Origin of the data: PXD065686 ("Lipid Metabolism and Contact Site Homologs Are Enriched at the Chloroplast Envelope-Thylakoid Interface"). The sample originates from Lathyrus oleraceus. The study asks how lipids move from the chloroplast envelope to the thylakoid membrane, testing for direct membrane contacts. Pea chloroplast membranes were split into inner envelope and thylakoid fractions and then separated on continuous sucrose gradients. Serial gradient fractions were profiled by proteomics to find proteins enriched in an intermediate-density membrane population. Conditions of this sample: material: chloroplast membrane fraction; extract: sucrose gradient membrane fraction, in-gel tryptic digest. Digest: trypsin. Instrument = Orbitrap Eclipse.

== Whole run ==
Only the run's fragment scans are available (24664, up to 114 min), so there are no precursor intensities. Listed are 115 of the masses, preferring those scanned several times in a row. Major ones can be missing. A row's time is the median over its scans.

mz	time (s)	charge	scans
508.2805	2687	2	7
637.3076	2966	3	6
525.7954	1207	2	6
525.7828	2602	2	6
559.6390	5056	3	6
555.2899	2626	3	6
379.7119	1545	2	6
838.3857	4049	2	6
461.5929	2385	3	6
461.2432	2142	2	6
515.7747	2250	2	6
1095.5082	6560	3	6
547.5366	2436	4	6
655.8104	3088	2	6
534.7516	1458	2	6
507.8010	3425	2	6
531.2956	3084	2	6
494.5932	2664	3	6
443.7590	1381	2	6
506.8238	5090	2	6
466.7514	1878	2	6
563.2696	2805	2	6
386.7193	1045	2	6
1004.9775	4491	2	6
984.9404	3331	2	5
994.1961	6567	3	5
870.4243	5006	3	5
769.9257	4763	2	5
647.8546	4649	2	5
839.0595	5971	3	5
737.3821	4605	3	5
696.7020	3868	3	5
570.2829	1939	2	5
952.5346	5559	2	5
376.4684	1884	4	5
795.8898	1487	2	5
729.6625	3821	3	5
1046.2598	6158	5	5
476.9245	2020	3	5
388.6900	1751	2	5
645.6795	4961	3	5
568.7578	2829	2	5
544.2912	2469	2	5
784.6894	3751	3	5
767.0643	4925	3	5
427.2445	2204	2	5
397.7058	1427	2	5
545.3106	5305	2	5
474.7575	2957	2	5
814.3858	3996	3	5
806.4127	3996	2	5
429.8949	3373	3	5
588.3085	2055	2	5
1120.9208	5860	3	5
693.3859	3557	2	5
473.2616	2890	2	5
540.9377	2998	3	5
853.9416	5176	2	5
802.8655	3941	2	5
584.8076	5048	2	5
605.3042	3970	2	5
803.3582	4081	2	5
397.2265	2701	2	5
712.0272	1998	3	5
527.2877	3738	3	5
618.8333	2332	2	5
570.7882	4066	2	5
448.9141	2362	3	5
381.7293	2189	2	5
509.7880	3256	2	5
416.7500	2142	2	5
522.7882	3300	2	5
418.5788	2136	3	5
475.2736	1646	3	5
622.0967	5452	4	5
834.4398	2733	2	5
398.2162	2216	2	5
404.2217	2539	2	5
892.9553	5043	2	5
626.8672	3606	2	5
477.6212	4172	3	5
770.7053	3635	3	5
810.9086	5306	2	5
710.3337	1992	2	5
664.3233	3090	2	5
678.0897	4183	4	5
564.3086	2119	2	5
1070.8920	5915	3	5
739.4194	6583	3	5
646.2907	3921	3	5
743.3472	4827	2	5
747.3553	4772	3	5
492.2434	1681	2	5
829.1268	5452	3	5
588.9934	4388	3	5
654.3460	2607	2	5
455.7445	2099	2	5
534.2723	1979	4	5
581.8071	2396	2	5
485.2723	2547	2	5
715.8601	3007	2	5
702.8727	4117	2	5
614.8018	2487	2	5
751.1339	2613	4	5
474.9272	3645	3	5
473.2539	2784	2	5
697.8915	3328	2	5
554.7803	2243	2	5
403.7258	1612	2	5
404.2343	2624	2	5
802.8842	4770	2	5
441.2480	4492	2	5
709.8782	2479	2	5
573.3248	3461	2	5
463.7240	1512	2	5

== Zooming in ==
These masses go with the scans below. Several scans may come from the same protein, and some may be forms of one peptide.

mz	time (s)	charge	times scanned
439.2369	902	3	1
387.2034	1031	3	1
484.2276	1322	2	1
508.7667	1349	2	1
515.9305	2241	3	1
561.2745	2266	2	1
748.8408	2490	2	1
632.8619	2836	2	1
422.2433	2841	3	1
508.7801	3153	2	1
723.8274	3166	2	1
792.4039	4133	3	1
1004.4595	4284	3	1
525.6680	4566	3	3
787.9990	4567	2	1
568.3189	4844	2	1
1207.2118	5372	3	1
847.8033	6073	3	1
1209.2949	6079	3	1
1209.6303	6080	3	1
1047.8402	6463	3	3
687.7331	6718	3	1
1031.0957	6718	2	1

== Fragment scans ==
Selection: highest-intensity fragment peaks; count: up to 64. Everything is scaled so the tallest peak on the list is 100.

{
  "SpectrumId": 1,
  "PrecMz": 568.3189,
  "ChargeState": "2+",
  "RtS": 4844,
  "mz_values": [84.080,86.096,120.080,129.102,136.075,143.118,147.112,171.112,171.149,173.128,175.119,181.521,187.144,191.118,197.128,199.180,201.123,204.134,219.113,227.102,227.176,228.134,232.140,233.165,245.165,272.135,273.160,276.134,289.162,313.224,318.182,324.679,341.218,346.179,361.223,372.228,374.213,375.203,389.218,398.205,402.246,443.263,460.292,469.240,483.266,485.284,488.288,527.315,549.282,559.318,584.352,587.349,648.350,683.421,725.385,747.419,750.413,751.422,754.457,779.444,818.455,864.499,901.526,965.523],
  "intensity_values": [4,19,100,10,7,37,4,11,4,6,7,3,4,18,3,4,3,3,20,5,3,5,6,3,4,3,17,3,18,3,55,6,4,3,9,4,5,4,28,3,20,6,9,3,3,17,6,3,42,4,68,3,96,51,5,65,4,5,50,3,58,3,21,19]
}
Fragment matches: 175.119 y1 | 232.140 y2 | 289.162 y3 | 402.246 y4 | 549.282 y5 | 648.350 y6 | 324.679 y6^2 | 747.419 y7 | 374.213 y7^2 | 818.455 y8 | 965.523 y9 | 483.266 y9^2 | 171.112 b2 | 318.182 b3 | 389.218 b4 | 488.288 b5 | 272.135 y3-17 | 485.284 y5-64 | 584.352 y6-64 | 683.421 y7-64 | 754.457 y8-64 | 901.526 y9-64 | 143.118 a2 | 361.223 a4 | 460.292 a5 | 559.318 prec-18^2 | 191.118 internal-FA-28 | 219.113 internal-FA | 228.134 internal-IGG | 346.179 internal-VVM(ox) | 86.096 Imm-L/I | 120.080 Imm-F
Call: GLFAVVM(ox)IGGR
Match probability: 0.99

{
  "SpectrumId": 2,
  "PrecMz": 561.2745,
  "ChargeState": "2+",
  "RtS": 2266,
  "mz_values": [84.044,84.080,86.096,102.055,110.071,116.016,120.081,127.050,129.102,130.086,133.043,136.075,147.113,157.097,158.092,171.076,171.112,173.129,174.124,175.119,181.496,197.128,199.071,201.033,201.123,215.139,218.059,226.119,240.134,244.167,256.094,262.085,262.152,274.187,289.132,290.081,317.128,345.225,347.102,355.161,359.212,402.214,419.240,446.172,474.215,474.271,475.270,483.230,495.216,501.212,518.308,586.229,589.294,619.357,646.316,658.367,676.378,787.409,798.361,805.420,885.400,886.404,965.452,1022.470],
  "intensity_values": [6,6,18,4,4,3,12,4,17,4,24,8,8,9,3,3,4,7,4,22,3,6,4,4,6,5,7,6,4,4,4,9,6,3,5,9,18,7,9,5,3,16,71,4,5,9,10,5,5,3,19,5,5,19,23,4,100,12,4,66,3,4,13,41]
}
Fragment matches: 175.119 y1 | 419.240 y3 | 518.308 y4 | 619.357 y5 | 676.378 y6 | 805.420 y7 | 965.452 y8 | 483.230 y8^2 | 1022.470 y9 | 157.097 b2 | 317.128 b3 | 446.172 b4 | 158.092 y1-17 | 402.214 y3-17 | 658.367 y6-18 | 787.409 y7-18 | 586.229 b6-18 | 129.102 a2 | 289.132 a3 | 173.129 internal-TV-28 | 197.128 internal-VP | 201.123 internal-TV | 218.059 internal-GC(cam) | 262.085 internal-C(cam)E-28 | 290.081 internal-C(cam)E | 347.102 internal-GC(cam)E | 84.044 Imm-E-18 | 102.055 Imm-E | 120.081 Imm-F | 133.043 Imm-C(cam)
Call: VGC(cam)EGTVPFR
Match probability: 0.99

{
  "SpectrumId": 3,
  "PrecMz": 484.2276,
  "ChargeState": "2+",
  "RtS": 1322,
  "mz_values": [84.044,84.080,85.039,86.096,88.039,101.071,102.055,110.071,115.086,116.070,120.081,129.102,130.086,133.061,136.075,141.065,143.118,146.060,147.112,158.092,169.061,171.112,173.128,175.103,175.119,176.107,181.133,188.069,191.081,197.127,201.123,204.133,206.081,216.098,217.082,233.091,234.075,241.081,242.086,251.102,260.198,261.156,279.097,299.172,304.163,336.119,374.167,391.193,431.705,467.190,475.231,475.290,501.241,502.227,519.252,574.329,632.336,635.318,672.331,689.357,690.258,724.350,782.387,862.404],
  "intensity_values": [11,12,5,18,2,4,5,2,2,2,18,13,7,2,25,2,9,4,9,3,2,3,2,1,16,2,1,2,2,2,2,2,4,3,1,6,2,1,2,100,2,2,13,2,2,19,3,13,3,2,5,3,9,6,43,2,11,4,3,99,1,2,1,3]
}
Fragment matches: 175.119 y1 | 304.163 y2 | 391.193 y3 | 519.252 y4 | 632.336 y5 | 689.357 y6 | 279.097 b2 | 336.119 b3 | 158.092 y1-17 | 374.167 y3-17 | 501.241 y4-18 | 502.227 y4-17 | 672.331 y6-17 | 88.039 a1 | 251.102 a2 | 143.118 internal-GI-28 | 171.112 internal-GI | 216.098 internal-QS | 217.082 internal-SE | 299.172 internal-GIQ | 84.044 Imm-E-18 | 86.096 Imm-L/I | 101.071 Imm-Q | 102.055 Imm-E | 136.075 Imm-Y
Call: DYGIQSER
Match probability: 0.99

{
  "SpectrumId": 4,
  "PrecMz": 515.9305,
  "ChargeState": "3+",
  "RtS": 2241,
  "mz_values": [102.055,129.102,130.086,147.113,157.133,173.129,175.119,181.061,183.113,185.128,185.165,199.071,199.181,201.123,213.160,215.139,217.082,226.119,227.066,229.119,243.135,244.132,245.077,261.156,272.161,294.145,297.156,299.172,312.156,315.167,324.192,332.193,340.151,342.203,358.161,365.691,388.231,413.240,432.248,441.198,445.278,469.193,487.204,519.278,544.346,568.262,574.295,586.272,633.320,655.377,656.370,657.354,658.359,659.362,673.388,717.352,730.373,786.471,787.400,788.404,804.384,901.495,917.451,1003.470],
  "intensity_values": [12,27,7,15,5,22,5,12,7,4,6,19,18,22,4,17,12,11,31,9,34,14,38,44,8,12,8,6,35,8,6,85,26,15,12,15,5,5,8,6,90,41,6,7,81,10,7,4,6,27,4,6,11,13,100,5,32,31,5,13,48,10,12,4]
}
Fragment matches: 147.113 y1 | 432.248 y4 | 519.278 y5 | 633.320 y6 | 730.373 y7 | 365.691 y7^2 | 1003.470 y10 | 201.123 b2 | 272.161 b3 | 129.102 y1-18 | 130.086 y1-17 | 183.113 b2-18 | 173.129 a2 | 102.055 Imm-E
Call: SLALSAGSEPNSPTSK
Match probability: 0.90
Likely interfering peptide: EDIEVIANK/2 at m/z 515.77, with 245.077 b2 | 261.156 y2 | 332.193 y3 | 358.161 b3 | 445.278 y4 | 487.204 b4 | 544.346 y5 | 586.272 b5 | 673.388 y6 | 786.471 y7 | 901.495 y8

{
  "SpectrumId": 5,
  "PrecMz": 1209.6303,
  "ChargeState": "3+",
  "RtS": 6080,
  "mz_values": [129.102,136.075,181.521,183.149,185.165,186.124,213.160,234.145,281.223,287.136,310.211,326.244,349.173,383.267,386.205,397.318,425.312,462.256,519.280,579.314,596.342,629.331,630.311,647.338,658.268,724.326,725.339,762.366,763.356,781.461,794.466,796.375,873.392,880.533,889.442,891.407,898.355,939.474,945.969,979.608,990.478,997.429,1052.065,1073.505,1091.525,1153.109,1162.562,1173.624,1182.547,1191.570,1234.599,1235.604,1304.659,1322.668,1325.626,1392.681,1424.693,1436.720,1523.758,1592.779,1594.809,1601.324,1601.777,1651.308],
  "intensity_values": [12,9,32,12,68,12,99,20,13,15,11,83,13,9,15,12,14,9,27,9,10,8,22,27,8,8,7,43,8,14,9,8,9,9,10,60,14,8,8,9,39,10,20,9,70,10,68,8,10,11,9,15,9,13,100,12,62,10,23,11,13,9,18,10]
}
Fragment matches: 234.145 y2 | 349.173 y3 | 462.256 y4 | 519.280 y5 | 647.338 y6 | 762.366 y7 | 891.407 y8 | 990.478 y9 | 1091.525 y10 | 1162.562 y11 | 1325.626 y12 | 1424.693 y13 | 1523.758 y14 | 1594.809 y15 | 213.160 b2 | 326.244 b3 | 425.312 b4 | 1322.668 b12 | 1052.065 b20^2 | 129.102 y1-18 | 629.331 y6-18 | 630.311 y6-17 | 873.392 y8-18 | 1073.505 y10-18 | 945.969 y18-18^2 | 1592.779 y30-17^2 | 1191.570 b11-18 | 1304.659 b12-18 | 185.165 a2 | 397.318 a4 | 186.124 internal-GK | 287.136 internal-TNA | 310.211 internal-PIV | 383.267 internal-LLVG | 386.205 internal-VTNA | 596.342 internal-PIVTNA | 136.075 Imm-Y
Call: VLLVGTDTSC(cam)YIGKPIVTNAVVYATVEDQGLDSK picked at isotope +1
Match probability: 0.98

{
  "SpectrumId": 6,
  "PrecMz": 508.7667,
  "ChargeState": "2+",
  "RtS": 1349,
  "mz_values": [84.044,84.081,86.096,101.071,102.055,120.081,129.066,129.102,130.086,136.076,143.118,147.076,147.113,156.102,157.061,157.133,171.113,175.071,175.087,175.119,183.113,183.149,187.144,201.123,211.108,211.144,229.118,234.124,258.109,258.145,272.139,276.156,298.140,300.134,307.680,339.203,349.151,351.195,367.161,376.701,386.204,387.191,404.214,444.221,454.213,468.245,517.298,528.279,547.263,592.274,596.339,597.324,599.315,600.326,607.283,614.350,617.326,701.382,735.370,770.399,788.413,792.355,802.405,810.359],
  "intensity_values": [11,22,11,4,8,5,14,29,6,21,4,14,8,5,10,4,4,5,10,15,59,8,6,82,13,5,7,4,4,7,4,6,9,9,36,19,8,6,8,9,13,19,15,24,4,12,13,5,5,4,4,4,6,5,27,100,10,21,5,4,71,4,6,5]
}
Fragment matches: 147.113 y1 | 276.156 y2 | 404.214 y3 | 517.298 y4 | 614.350 y5 | 307.680 y5^2 | 701.382 y6 | 351.195 y6^2 | 788.413 y7 | 229.118 b2 | 129.102 y1-18 | 130.086 y1-17 | 258.145 y2-18 | 386.204 y3-18 | 387.191 y3-17 | 596.339 y5-18 | 597.324 y5-17 | 770.399 y7-18 | 211.108 b2-18 | 298.140 b3-18 | 102.055 a1 | 201.123 a2 | 147.076 internal-SS-28 | 157.061 internal-SS-18 | 175.071 internal-SS | 183.149 internal-PL-28 | 211.144 internal-PL | 258.109 internal-QE | 339.203 internal-PLQ | 468.245 internal-PLQE | 84.044 Imm-E-18 | 84.081 Imm-K-17 | 86.096 Imm-L/I | 101.071 Imm-Q
Call: EVSSPLQEK
Match probability: 0.99

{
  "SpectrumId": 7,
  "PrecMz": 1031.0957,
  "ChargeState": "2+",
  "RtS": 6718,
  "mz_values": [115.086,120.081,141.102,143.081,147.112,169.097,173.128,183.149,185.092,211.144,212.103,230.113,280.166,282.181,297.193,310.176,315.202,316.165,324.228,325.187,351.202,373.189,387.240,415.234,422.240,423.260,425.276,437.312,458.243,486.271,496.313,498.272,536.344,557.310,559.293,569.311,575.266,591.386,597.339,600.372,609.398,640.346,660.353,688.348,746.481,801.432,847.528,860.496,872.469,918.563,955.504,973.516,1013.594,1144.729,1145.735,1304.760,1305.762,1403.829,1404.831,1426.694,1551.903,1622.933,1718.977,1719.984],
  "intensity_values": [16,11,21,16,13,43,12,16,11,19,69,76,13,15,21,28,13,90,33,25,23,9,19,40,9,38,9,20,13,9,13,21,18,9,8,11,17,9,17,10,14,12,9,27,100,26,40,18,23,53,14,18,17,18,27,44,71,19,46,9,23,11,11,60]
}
Fragment matches: 147.112 y1 | 310.176 y2 | 423.260 y3 | 536.344 y4 | 746.481 y6 | 847.528 y7 | 918.563 y8 | 1144.729 y10 | 1304.760 y11 | 1403.829 y12 | 1718.977 y15 | 143.081 b2 | 230.113 b3 | 212.103 b3-18 | 325.187 b4-18 | 422.240 b5-18 | 640.346 b7-18 | 115.086 a2 | 282.181 internal-LPA | 316.165 internal-PAF | 324.228 internal-PLI | 373.189 internal-VC(cam)L | 415.234 internal-PAFV | 425.276 internal-TPLI | 437.312 internal-PLIL | 458.243 internal-C(cam)LLA | 486.271 internal-VC(cam)LL | 575.266 internal-PAFVC(cam) | 600.372 internal-PLILY | 688.348 internal-PAFVC(cam)L | 120.081 Imm-F
Call: AASLPAFVC(cam)LLATPLILYK
Match probability: 0.99

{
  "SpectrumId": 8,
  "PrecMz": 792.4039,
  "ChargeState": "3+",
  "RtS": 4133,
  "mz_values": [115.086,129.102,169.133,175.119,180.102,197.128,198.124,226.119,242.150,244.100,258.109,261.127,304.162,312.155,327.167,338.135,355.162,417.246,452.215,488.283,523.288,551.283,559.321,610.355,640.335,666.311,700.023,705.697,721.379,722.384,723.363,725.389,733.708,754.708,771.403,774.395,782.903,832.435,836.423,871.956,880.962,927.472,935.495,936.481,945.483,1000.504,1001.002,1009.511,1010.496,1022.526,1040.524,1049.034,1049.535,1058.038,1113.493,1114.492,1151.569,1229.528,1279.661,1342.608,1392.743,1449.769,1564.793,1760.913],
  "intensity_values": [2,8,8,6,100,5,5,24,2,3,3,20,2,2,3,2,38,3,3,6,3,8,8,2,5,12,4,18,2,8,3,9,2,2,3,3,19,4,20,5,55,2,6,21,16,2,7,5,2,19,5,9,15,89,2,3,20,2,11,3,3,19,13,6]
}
Fragment matches: none
Call: no reliable match

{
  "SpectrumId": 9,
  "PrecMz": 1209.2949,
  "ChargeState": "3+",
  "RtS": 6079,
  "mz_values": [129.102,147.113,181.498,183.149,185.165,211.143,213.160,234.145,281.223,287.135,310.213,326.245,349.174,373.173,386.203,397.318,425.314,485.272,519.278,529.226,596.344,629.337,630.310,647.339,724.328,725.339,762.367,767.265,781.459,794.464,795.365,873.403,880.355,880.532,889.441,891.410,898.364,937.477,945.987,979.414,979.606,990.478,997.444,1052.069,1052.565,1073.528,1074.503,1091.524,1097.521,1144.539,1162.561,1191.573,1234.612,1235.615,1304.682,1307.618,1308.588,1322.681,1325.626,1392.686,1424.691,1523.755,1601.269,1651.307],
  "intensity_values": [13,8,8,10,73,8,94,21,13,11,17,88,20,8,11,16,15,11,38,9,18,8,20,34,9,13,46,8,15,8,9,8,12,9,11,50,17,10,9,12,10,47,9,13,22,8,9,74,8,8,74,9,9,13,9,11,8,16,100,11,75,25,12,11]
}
Fragment matches: 147.113 y1 | 234.145 y2 | 349.174 y3 | 519.278 y5 | 647.339 y6 | 762.367 y7 | 891.410 y8 | 990.478 y9 | 1091.524 y10 | 1162.561 y11 | 1325.626 y12 | 1424.691 y13 | 1523.755 y14 | 1601.269 y30^2 | 213.160 b2 | 326.245 b3 | 425.314 b4 | 1322.681 b12 | 1052.069 b20^2 | 129.102 y1-18 | 629.337 y6-18 | 630.310 y6-17 | 373.173 y7-17^2 | 873.403 y8-18 | 1073.528 y10-18 | 1074.503 y10-17 | 1144.539 y11-18 | 1307.618 y12-18 | 1308.588 y12-17 | 945.987 y18-18^2 | 781.459 b8-18 | 1191.573 b11-18 | 185.165 a2 | 397.318 a4 | 183.149 internal-PI-28 | 211.143 internal-PI | 287.135 internal-TNA | 310.213 internal-PIV | 386.203 internal-VTNA | 596.344 internal-PIVTNA | 1052.565 b20^2 13C
Call: VLLVGTDTSC(cam)YIGKPIVTNAVVYATVEDQGLDSK
Match probability: 0.99

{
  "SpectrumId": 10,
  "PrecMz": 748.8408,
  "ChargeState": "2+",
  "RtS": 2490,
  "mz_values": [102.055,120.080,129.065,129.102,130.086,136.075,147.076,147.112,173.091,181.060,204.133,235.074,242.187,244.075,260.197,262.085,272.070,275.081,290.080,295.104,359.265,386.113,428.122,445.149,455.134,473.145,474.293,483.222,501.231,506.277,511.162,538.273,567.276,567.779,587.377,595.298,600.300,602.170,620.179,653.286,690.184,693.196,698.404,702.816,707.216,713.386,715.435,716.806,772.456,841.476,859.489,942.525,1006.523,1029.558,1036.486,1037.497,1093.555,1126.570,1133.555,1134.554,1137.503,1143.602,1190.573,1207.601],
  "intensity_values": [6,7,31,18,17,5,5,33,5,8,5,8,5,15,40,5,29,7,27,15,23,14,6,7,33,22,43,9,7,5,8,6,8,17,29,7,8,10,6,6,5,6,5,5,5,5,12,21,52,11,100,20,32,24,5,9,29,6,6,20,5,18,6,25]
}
Fragment matches: 147.112 y1 | 260.197 y2 | 359.265 y3 | 474.293 y4 | 587.377 y5 | 715.435 y6 | 772.456 y7 | 859.489 y8 | 1006.523 y9 | 1093.555 y10 | 1207.601 y11 | 290.080 b2 | 129.102 y1-18 | 130.086 y1-17 | 242.187 y2-18 | 698.404 y6-17 | 841.476 y8-18 | 942.525 y9-64 | 1029.558 y10-64 | 538.273 y10-18^2 | 1143.602 y11-64 | 1190.573 y11-17 | 595.298 y11-18^2 | 272.070 b2-18 | 386.113 b3-18 | 473.145 b4-18 | 620.179 b5-18 | 707.216 b6-18 | 102.055 a1 | 262.085 a2 | 235.074 internal-SM(ox) | 275.081 internal-C(cam)N
Call: EC(cam)NSM(ox)SGQLDVLK
Match probability: 0.99

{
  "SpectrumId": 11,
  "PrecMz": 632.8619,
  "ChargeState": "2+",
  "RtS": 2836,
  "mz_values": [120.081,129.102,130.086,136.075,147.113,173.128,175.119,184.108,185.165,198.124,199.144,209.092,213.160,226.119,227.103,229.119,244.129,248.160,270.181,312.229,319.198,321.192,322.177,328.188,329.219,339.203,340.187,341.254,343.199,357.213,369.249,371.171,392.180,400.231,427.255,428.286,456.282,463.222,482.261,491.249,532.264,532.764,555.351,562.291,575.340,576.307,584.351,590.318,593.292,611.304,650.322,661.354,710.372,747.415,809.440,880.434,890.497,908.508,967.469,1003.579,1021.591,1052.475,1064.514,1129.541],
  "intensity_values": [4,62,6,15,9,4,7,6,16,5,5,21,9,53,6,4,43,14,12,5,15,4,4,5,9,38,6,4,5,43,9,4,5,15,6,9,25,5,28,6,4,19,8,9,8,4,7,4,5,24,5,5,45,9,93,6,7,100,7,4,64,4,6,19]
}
Fragment matches: 147.113 y1 | 248.160 y2 | 319.198 y3 | 482.261 y4 | 611.304 y5 | 710.372 y6 | 809.440 y7 | 908.508 y8 | 1021.591 y9 | 244.129 b2 | 357.213 b3 | 456.282 b4 | 555.351 b5 | 129.102 y1-18 | 130.086 y1-17 | 593.292 y5-18 | 890.497 y8-18 | 1003.579 y9-18 | 226.119 b2-18 | 227.103 b2-17 | 339.203 b3-18 | 340.187 b3-17 | 329.219 a3 | 428.286 a4 | 185.165 internal-LV-28 | 199.144 internal-VV | 213.160 internal-LV | 229.119 internal-VE | 312.229 internal-LVV | 328.188 internal-VVE | 341.254 internal-KLV | 392.180 internal-VEY | 427.255 internal-VVVE | 463.222 internal-VEYA | 491.249 internal-VVEY | 136.075 Imm-Y
Call: DKLVVVEYATK
Match probability: 0.99

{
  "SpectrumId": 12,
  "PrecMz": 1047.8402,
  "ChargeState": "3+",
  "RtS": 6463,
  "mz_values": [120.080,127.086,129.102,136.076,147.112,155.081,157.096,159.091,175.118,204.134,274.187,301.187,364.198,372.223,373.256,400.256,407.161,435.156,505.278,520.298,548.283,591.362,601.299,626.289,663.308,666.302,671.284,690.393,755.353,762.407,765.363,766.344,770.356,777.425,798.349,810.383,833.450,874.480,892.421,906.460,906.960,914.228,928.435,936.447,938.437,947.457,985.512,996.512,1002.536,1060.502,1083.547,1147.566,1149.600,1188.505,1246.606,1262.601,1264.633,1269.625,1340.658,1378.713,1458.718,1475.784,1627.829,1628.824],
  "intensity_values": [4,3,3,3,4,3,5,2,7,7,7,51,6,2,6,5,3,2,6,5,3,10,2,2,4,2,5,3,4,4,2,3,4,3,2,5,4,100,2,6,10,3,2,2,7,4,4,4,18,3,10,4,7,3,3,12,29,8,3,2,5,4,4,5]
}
Fragment matches: none
Call: no peptide assigned

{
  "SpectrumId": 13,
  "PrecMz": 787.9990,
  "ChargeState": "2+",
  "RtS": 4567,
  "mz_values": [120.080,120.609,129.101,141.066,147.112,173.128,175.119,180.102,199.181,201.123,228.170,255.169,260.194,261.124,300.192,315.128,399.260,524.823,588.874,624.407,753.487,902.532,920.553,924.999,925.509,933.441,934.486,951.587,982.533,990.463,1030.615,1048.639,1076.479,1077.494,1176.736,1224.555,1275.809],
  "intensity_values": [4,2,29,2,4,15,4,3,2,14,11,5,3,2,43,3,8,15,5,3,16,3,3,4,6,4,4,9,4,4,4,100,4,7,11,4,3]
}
Fragment matches: 147.112 y1 | 260.194 y2 | 753.487 y7 | 951.587 y9 | 1048.639 y10 | 524.823 y10^2 | 1176.736 y11 | 588.874 y11^2 | 1275.809 y12 | 201.123 b2 | 300.192 b3 | 399.260 b4 | 624.407 b6 | 129.101 y1-18 | 902.532 b9-17 | 173.128 a2 | 228.170 internal-VK
Call: SIVVKPPTPPVSLLK
Match probability: 0.99

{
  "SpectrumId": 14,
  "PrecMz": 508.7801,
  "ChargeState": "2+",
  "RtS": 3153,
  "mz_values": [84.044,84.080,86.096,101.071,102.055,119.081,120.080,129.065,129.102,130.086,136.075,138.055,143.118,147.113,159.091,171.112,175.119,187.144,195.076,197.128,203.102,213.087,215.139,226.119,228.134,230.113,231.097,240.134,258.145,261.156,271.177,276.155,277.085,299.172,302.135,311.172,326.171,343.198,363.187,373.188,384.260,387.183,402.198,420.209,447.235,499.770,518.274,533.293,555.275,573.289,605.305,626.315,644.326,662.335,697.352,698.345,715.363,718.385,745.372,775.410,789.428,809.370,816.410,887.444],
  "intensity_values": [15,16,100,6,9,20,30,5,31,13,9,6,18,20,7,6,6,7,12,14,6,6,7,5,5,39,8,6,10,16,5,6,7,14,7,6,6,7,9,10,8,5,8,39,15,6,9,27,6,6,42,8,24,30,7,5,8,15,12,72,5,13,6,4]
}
Fragment matches: 147.113 y1 | 261.156 y2 | 447.235 y3 | 518.274 y4 | 605.305 y5 | 718.385 y6 | 775.410 y7 | 129.065 b2 | 299.172 b4 | 129.102 y1-18 | 130.086 y1-17 | 101.071 a2 | 271.177 a4 | 499.770 prec-18^2 | 228.134 internal-GIG | 240.134 internal-GIS-18 | 258.145 internal-GIS | 84.080 Imm-K-17 | 86.096 Imm-L/I | 159.091 Imm-W
Call: AGIGISAWNK
Match probability: 0.99
Likely interfering peptide: TQITEAAM(ox)ELGSEK/3 at m/z 508.58, with 230.113 b2 | 276.155 y2 | 343.198 b3 | 363.187 y3 | 420.209 y4 | 533.293 y5 | 573.289 b5 | 644.326 b6 | 662.335 y6 | 715.363 b7 | 809.370 y7

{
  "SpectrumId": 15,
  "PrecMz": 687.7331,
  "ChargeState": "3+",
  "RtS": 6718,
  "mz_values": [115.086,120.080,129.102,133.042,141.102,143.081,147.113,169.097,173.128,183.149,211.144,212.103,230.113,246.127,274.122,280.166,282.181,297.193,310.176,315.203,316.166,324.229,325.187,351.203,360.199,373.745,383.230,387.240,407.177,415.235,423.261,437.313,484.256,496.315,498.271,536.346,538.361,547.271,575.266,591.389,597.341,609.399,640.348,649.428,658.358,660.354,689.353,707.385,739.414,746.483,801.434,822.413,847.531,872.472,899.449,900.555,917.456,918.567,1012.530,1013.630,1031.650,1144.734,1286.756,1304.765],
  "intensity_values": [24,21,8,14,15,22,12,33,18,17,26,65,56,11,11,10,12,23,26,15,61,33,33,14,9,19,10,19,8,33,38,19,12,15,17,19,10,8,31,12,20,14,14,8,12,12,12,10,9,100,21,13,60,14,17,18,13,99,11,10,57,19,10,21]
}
The same neutral mass as scan 7, at another charge and at about the same time. Recurring here: scan 7's y2, y3, y4, y6, y7, y8, y10 and y11.
Fragment matches: 147.113 y1 | 310.176 y2 | 423.261 y3 | 536.346 y4 | 649.428 y5 | 746.483 y6 | 373.745 y6^2 | 847.531 y7 | 918.567 y8 | 1031.650 y9 | 1144.734 y10 | 1304.765 y11 | 143.081 b2 | 230.113 b3 | 658.358 b7 | 917.456 b9 | 129.102 y1-18 | 900.555 y8-18 | 1286.756 y11-18 | 212.103 b3-18 | 325.187 b4-18 | 640.348 b7-18 | 739.414 b8-18 | 899.449 b9-18 | 1012.530 b10-18 | 115.086 a2 | 141.102 internal-PA-28 | 169.097 internal-PA | 183.149 internal-LP-28 | 211.144 internal-LP | 246.127 internal-C(cam)L-28 | 274.122 internal-C(cam)L | 282.181 internal-LPA | 316.166 internal-PAF | 324.229 internal-PLI | 383.230 internal-LATP | 407.177 internal-FVC(cam) | 415.235 internal-PAFV | 437.313 internal-PLIL | 575.266 internal-PAFVC(cam) | 120.080 Imm-F | 133.042 Imm-C(cam)
Call: AASLPAFVC(cam)LLATPLILYK
Match probability: 0.99

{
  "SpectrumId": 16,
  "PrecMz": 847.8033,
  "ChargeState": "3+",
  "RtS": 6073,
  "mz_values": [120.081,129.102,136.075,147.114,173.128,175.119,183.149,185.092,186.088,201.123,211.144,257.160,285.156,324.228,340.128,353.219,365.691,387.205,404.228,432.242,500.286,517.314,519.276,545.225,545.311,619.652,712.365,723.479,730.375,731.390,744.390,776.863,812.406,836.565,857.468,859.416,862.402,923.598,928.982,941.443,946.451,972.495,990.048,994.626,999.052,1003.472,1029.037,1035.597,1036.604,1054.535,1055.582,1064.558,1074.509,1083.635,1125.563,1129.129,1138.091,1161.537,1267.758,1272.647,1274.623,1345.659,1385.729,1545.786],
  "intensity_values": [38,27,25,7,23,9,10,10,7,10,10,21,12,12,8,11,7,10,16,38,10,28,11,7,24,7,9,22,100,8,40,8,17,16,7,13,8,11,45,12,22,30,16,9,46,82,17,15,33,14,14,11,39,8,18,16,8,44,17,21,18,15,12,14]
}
Against scan 4, this peptide measures about 995.62 Da heavier. Shared peaks include that scan's y1, y4, y5, y7, y7^2 and y10.
Fragment matches: 147.114 y1 | 432.242 y4 | 519.276 y5 | 730.375 y7 | 365.691 y7^2 | 859.416 y8 | 946.451 y9 | 1003.472 y10 | 1074.509 y11 | 1161.537 y12 | 1274.623 y13 | 1345.659 y14 | 1545.786 y16 | 999.052 y20^2 | 1129.129 y22^2 | 186.088 b3 | 285.156 b4 | 545.311 b6 | 1055.582 b22^2 | 129.102 y1-18 | 712.365 y7-18 | 990.048 y20-18^2 | 257.160 a4 | 517.314 a6 | 173.128 internal-SL-28 | 183.149 internal-LP-28 | 185.092 internal-SP | 201.123 internal-SL | 211.144 internal-LP | 324.228 internal-LPI | 120.081 Imm-F
Call: AGGVFLPIIKSLALSAGSEPNSPTSK
Match probability: 0.99

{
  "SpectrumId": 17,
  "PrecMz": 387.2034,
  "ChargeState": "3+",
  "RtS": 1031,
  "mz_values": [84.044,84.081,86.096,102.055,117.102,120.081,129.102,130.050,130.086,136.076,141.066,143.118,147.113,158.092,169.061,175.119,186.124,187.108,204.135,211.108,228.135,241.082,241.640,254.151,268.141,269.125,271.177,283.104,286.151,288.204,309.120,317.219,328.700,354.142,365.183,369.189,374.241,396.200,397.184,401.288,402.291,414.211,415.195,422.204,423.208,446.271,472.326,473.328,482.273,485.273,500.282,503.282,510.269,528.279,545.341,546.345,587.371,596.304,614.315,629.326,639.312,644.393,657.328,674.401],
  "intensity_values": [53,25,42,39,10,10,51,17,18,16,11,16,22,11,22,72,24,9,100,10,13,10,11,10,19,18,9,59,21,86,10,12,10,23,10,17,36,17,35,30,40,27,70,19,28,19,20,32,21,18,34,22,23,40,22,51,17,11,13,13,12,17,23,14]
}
Fragment matches: 147.113 y1 | 204.135 y2 | 317.219 y3 | 374.241 y4 | 503.282 y5 | 286.151 b2 | 415.195 b3 | 528.279 b4 | 657.328 b5 | 129.102 y1-18 | 130.086 y1-17 | 186.124 y2-18 | 187.108 y2-17 | 485.273 y5-18 | 614.315 y6-18 | 268.141 b2-18 | 269.125 b2-17 | 397.184 b3-18 | 510.269 b4-18 | 639.312 b5-18 | 102.055 a1 | 500.282 a4 | 629.326 a5 | 228.135 internal-GIG | 84.044 Imm-E-18 | 84.081 Imm-K-17 | 86.096 Imm-L/I
Call: EREIEEGIGK
Match probability: 0.99

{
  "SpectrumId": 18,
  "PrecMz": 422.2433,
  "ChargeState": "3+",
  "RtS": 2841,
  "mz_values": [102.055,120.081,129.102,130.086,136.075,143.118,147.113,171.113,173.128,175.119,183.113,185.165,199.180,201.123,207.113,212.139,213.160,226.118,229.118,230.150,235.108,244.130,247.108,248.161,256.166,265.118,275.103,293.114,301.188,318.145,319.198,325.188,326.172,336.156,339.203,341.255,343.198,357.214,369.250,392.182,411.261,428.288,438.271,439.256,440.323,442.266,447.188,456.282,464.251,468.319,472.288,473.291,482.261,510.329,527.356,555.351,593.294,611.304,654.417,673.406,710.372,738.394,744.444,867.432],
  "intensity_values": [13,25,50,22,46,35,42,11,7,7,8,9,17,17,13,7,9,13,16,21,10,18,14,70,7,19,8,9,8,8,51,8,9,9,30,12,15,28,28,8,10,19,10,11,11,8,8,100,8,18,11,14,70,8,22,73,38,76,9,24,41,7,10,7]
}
The same neutral mass as scan 11, in a different charge state and at about the same time. The peaks in common include scan 11's b4, b5, y1, y2, y3, y4, y5 and y6.
Fragment matches: 147.113 y1 | 248.161 y2 | 319.198 y3 | 482.261 y4 | 611.304 y5 | 710.372 y6 | 244.130 b2 | 357.214 b3 | 456.282 b4 | 555.351 b5 | 654.417 b6 | 129.102 y1-18 | 130.086 y1-17 | 230.150 y2-18 | 301.188 y3-18 | 464.251 y4-18 | 593.294 y5-18 | 226.118 b2-18 | 339.203 b3-18 | 438.271 b4-18 | 439.256 b4-17 | 428.288 a4 | 527.356 a5 | 185.165 internal-LV-28 | 201.123 internal-VE-28 | 207.113 internal-YA-28 | 213.160 internal-LV | 229.118 internal-VE | 235.108 internal-YA | 265.118 internal-EY-28 | 275.103 internal-EY-18 | 293.114 internal-EY | 318.145 internal-YAT-18 | 336.156 internal-YAT | 341.255 internal-KLV | 392.182 internal-VEY | 440.323 internal-KLVV | 102.055 Imm-E | 136.075 Imm-Y
Call: DKLVVVEYATK
Match probability: 0.99

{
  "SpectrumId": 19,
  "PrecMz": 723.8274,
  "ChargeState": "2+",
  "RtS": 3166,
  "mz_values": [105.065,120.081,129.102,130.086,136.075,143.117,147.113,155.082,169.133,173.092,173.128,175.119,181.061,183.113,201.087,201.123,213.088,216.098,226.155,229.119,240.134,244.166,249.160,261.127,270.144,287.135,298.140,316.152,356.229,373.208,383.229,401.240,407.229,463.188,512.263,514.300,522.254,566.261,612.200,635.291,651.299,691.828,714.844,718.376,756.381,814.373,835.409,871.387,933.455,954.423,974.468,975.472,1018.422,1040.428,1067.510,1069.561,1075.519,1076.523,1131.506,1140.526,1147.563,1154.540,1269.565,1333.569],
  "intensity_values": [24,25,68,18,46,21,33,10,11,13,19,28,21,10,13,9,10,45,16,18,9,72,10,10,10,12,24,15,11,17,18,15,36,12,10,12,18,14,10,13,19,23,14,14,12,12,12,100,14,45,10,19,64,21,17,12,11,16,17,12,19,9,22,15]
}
Fragment matches: 147.113 y1 | 244.166 y2 | 407.229 y3 | 522.254 y4 | 651.299 y5 | 814.373 y6 | 871.387 y7 | 1018.422 y8 | 1131.506 y9 | 566.261 y9^2 | 1333.569 y11 | 229.119 b2 | 316.152 b3 | 1040.428 b9 | 129.102 y1-18 | 130.086 y1-17 | 226.155 y2-18 | 954.423 y8-64 | 1067.510 y9-64 | 1154.540 y10-64 | 1269.565 y11-64 | 298.140 b3-18 | 201.123 a2 | 691.828 prec-64^2 | 261.127 internal-IM(ox) | 463.188 internal-N(deam)SIM(ox) | 136.075 Imm-Y
Call: IN(deam)SIM(ox)GYEDYPK
Match probability: 0.99

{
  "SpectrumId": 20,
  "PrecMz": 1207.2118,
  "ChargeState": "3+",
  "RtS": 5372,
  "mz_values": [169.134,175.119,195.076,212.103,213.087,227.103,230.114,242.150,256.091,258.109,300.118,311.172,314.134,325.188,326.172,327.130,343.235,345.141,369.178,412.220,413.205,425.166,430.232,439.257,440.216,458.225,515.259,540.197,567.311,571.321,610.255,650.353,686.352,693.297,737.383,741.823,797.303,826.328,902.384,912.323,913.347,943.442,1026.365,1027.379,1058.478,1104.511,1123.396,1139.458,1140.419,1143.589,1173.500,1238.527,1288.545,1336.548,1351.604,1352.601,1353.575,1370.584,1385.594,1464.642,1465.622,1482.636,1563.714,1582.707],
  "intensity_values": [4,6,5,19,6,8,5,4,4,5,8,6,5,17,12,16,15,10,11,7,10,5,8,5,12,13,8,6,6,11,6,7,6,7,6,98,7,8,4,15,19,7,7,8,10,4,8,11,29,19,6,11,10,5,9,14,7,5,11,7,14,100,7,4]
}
Fragment matches: 343.235 y3 | 571.321 y5 | 686.352 y6 | 943.442 y8 | 1058.478 y9 | 1173.500 y10 | 1385.594 y12 | 693.297 y12^2 | 1482.636 y13 | 741.823 y13^2 | 258.109 b3 | 345.141 b4 | 458.225 b5 | 1370.584 b13 | 1465.622 y13-17 | 327.130 b4-18 | 440.216 b5-18 | 902.384 b9-18 | 230.114 a3 | 430.232 a5 | 212.103 internal-NP | 213.087 internal-PD | 227.103 internal-PE | 242.150 internal-IQ | 300.118 internal-PDS | 311.172 internal-NPV | 314.134 internal-ESP | 326.172 internal-LPD | 413.205 internal-SLPD | 425.166 internal-PPDD | 439.257 internal-PEVI | 540.197 internal-PPDDD | 567.311 internal-PEVIQ | 610.255 internal-PDSYF
Call: ADASLPDSYFSESPEVIQTVPPDDDQEDNNPVK picked at isotope +1
Match probability: 0.85
Other candidates: ADASLPDSYFSESPEVIQ(deam)TVPPDDDQEDNNPVK (prob. 0.05)

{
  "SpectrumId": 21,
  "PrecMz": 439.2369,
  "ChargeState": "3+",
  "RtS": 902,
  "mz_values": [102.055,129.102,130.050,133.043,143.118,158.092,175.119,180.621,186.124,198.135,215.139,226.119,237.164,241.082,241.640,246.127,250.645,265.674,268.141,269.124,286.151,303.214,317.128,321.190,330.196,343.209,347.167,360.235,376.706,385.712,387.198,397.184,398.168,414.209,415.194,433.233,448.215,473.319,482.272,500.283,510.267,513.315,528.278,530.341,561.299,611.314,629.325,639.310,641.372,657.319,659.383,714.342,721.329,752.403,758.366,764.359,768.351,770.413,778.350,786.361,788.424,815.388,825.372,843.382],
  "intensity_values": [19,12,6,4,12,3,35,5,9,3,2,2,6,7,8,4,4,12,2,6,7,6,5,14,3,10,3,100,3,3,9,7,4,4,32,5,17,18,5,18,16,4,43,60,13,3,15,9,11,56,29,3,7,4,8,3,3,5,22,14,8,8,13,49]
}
Compared with scan 17, the neutral mass is about 156.10 Da heavier. Recurring here: scan 17's b2, b3, b4 and b5. Moved by the same mass: scan 17's y1 to 303.214 (y2 here), y2 to 360.235 (y3 here), y3 to 473.319 (y4 here), y4 to 530.341 (y5 here), y5 to 659.383 (y6 here).
Fragment matches: 175.119 y1 | 303.214 y2 | 360.235 y3 | 180.621 y3^2 | 473.319 y4 | 237.164 y4^2 | 530.341 y5 | 265.674 y5^2 | 659.383 y6 | 330.196 y6^2 | 788.424 y7 | 286.151 b2 | 415.194 b3 | 528.278 b4 | 657.319 b5 | 786.361 b6 | 843.382 b7 | 158.092 y1-17 | 343.209 y3-17 | 513.315 y5-17 | 641.372 y6-18 | 321.190 y6-18^2 | 770.413 y7-18 | 385.712 y7-18^2 | 268.141 b2-18 | 269.124 b2-17 | 397.184 b3-18 | 398.168 b3-17 | 510.267 b4-18 | 639.310 b5-18 | 768.351 b6-18 | 825.372 b7-18 | 102.055 a1 | 387.198 a3 | 500.283 a4 | 629.325 a5 | 758.366 a6 | 815.388 a7 | 433.233 prec-18^3 | 186.124 internal-GK
Call: EREIEEGIGKR
Match probability: 0.99
Likely interfering peptide: VGC(cam)ITGDR/2 at m/z 439.21, with 317.128 b3 | 347.167 y3 | 448.215 y4 | 561.299 y5 | 721.329 y6 | 778.350 y7

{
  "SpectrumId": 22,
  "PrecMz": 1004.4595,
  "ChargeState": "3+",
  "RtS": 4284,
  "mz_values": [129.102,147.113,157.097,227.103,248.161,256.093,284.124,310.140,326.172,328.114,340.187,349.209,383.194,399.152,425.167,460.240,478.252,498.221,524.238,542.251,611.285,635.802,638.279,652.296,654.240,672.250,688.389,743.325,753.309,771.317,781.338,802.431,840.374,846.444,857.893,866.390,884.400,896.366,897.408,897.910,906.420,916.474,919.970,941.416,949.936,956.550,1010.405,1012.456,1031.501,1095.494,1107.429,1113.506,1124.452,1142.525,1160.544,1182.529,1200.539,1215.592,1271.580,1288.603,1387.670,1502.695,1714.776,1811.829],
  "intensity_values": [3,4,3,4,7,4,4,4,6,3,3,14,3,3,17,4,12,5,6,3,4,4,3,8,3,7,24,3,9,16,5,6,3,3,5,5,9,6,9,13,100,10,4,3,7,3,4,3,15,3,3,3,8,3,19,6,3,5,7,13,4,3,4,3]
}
Fragment matches: 147.113 y1 | 248.161 y2 | 349.209 y3 | 478.252 y4 | 688.389 y6 | 802.431 y7 | 916.474 y8 | 1031.501 y9 | 1160.544 y10 | 1288.603 y11 | 1387.670 y12 | 1502.695 y13 | 1714.776 y15 | 857.893 y15^2 | 1811.829 y16 | 906.420 y16^2 | 949.936 y17^2 | 672.250 b7 | 771.317 b8 | 884.400 b9 | 1012.456 b10 | 1113.506 b11 | 1200.539 b12 | 129.102 y1-18 | 460.240 y4-18 | 1142.525 y10-18 | 1271.580 y11-17 | 635.802 y11-18^2 | 897.408 y16-18^2 | 897.910 y16-17^2 | 941.416 y17-17^2 | 256.093 b3-18 | 654.240 b7-18 | 753.309 b8-18 | 866.390 b9-18 | 1095.494 b11-18 | 1182.529 b12-18 | 743.325 a8 | 227.103 internal-PE | 284.124 internal-GPE | 310.140 internal-PPD | 326.172 internal-PEV | 328.114 internal-PDD | 340.187 internal-PIE | 383.194 internal-GPEV | 399.152 internal-DGPE | 425.167 internal-PPDD | 524.238 internal-PPDDV | 652.296 internal-PPDDVQ
Call: DSADGPEVIQTSPPDDVQEDNNPIETTK
Match probability: 0.99

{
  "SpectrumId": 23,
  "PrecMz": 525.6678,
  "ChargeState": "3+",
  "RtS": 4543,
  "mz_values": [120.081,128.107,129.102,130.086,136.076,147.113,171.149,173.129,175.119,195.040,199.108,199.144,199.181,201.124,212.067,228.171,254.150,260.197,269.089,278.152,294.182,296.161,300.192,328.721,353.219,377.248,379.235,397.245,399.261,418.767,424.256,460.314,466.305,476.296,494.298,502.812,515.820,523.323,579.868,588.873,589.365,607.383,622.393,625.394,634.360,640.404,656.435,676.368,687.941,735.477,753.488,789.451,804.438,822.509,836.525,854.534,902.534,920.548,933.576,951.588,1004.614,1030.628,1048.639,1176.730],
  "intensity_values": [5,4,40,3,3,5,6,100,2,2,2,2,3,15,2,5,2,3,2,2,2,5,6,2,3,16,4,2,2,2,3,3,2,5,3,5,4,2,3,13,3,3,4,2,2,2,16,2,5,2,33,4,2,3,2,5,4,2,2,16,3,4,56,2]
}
Same neutral mass as scan 13, at another charge and at about the same time. The peaks in common include that scan's b4, y1, y2, y7, y9, y10, y11 and y11^2.
Fragment matches: 147.113 y1 | 260.197 y2 | 460.314 y4 | 656.435 y6 | 328.721 y6^2 | 753.488 y7 | 377.248 y7^2 | 854.534 y8 | 951.588 y9 | 476.296 y9^2 | 1048.639 y10 | 1176.730 y11 | 588.873 y11^2 | 687.941 y13^2 | 201.124 b2 | 300.192 b3 | 399.261 b4 | 822.509 b8 | 129.102 y1-18 | 130.086 y1-17 | 735.477 y7-18 | 836.525 y8-18 | 418.767 y8-18^2 | 933.576 y9-18 | 1030.628 y10-18 | 515.820 y10-18^2 | 579.868 y11-18^2 | 607.383 b6-17 | 902.534 b9-17 | 173.129 a2 | 171.149 internal-VV-28 | 199.108 internal-PT | 199.144 internal-VV | 228.171 internal-VK | 278.152 internal-PPT-18 | 294.182 internal-PPV | 296.161 internal-PPT | 397.245 internal-PVSL | 424.256 internal-KPPT | 494.298 internal-PPVSL
Call: SIVVKPPTPPVSLLK
Match probability: 0.99

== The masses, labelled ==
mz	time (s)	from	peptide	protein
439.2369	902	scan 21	EREIEEGIGKR	Large ribosomal subunit protein uL29c (A0A9D4ZW27)
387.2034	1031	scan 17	EREIEEGIGK	Large ribosomal subunit protein uL29c (A0A9D4ZW27)
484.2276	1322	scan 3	DYGIQSER	Protease Do-like 2 (A0A9D4WAK3)
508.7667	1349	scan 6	EVSSPLQEK	Rab-GAP TBC domain-containing protein (A0A9D5A639)
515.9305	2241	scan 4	SLALSAGSEPNSPTSK	Cytochrome P450-dit2 (A0A9D5H125)
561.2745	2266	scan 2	VGC(cam)EGTVPFR	Protease Do-like 2 (A0A9D4WAK3)
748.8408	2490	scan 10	EC(cam)NSM(ox)SGQLDVLK	Rab-GAP TBC domain-containing protein (A0A9D5A639)
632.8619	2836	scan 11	DKLVVVEYATK	Thioredoxin-like protein cdsp32 (A0A9D5A4L7)
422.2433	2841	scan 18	DKLVVVEYATK	Thioredoxin-like protein cdsp32 (A0A9D5A4L7)
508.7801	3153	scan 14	AGIGISAWNK	Rab-GAP TBC domain-containing protein (A0A9D5A639)
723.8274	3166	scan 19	IN(deam)SIM(ox)GYEDYPK	50S ribosomal protein L21, chloroplastic (A0A9D4WEE1)
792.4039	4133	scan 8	unknown	-
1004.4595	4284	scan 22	DSADGPEVIQTSPPDDVQEDNNPIETTK	Rab-GAP TBC domain-containing protein (A0A9D5A639)
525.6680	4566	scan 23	SIVVKPPTPPVSLLK	Large ribosomal subunit protein uL29c (A0A9D4ZW27)
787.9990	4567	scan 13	SIVVKPPTPPVSLLK	Large ribosomal subunit protein uL29c (A0A9D4ZW27)
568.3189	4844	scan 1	GLFAVVM(ox)IGGR	50S ribosomal protein L21, chloroplastic (A0A9D4WEE1)
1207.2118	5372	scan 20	ADASLPDSYFSESPEVIQTVPPDDDQEDNNPVK picked at isotope +1	Rab-GAP TBC domain-containing protein (A0A9D5A639)
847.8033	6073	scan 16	AGGVFLPIIKSLALSAGSEPNSPTSK	Cytochrome P450-dit2 (A0A9D5H125)
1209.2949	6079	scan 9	VLLVGTDTSC(cam)YIGKPIVTNAVVYATVEDQGLDSK	50S ribosomal protein L21, chloroplastic (A0A9D4WEE1)
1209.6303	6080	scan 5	VLLVGTDTSC(cam)YIGKPIVTNAVVYATVEDQGLDSK picked at isotope +1	50S ribosomal protein L21, chloroplastic (A0A9D4WEE1)
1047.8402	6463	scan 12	unknown	-
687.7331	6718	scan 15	AASLPAFVC(cam)LLATPLILYK	Cytochrome P450-dit2 (A0A9D5H125)
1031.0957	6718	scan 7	AASLPAFVC(cam)LLATPLILYK	Cytochrome P450-dit2 (A0A9D5H125)

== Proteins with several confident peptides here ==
- Scans 1, 5, 9 and 19: 3 peptides of 50S ribosomal protein L21, chloroplastic (KIW84_065065, A0A9D4WEE1). These scans cover residues 96-106, 135-168 and 195-206 of its 217 residues.
- Scans 2 and 3: 2 peptides of Protease Do-like 2 (KIW84_064570, A0A9D4WAK3). These scans cover residues 380-389 and 564-571 of its 629 residues.
- Scans 4, 7, 15 and 16: 3 peptides of Cytochrome P450-dit2 (KIW84_015703, A0A9D5H125). These scans cover residues 233-258 and 310-328 of its 562 residues.
- Scans 6, 10, 14, 20 and 22: 5 peptides of Rab-GAP TBC domain-containing protein (KIW84_061009, A0A9D5A639). These scans cover residues 223-255, 259-286, 343-351, 546-555 and 595-607 of its 625 residues.
- Scans 13, 17, 21 and 23: 3 peptides of Large ribosomal subunit protein uL29c (KIW84_071468, A0A9D4ZW27). These scans cover residues 116-126 and 138-152 of its 166 residues.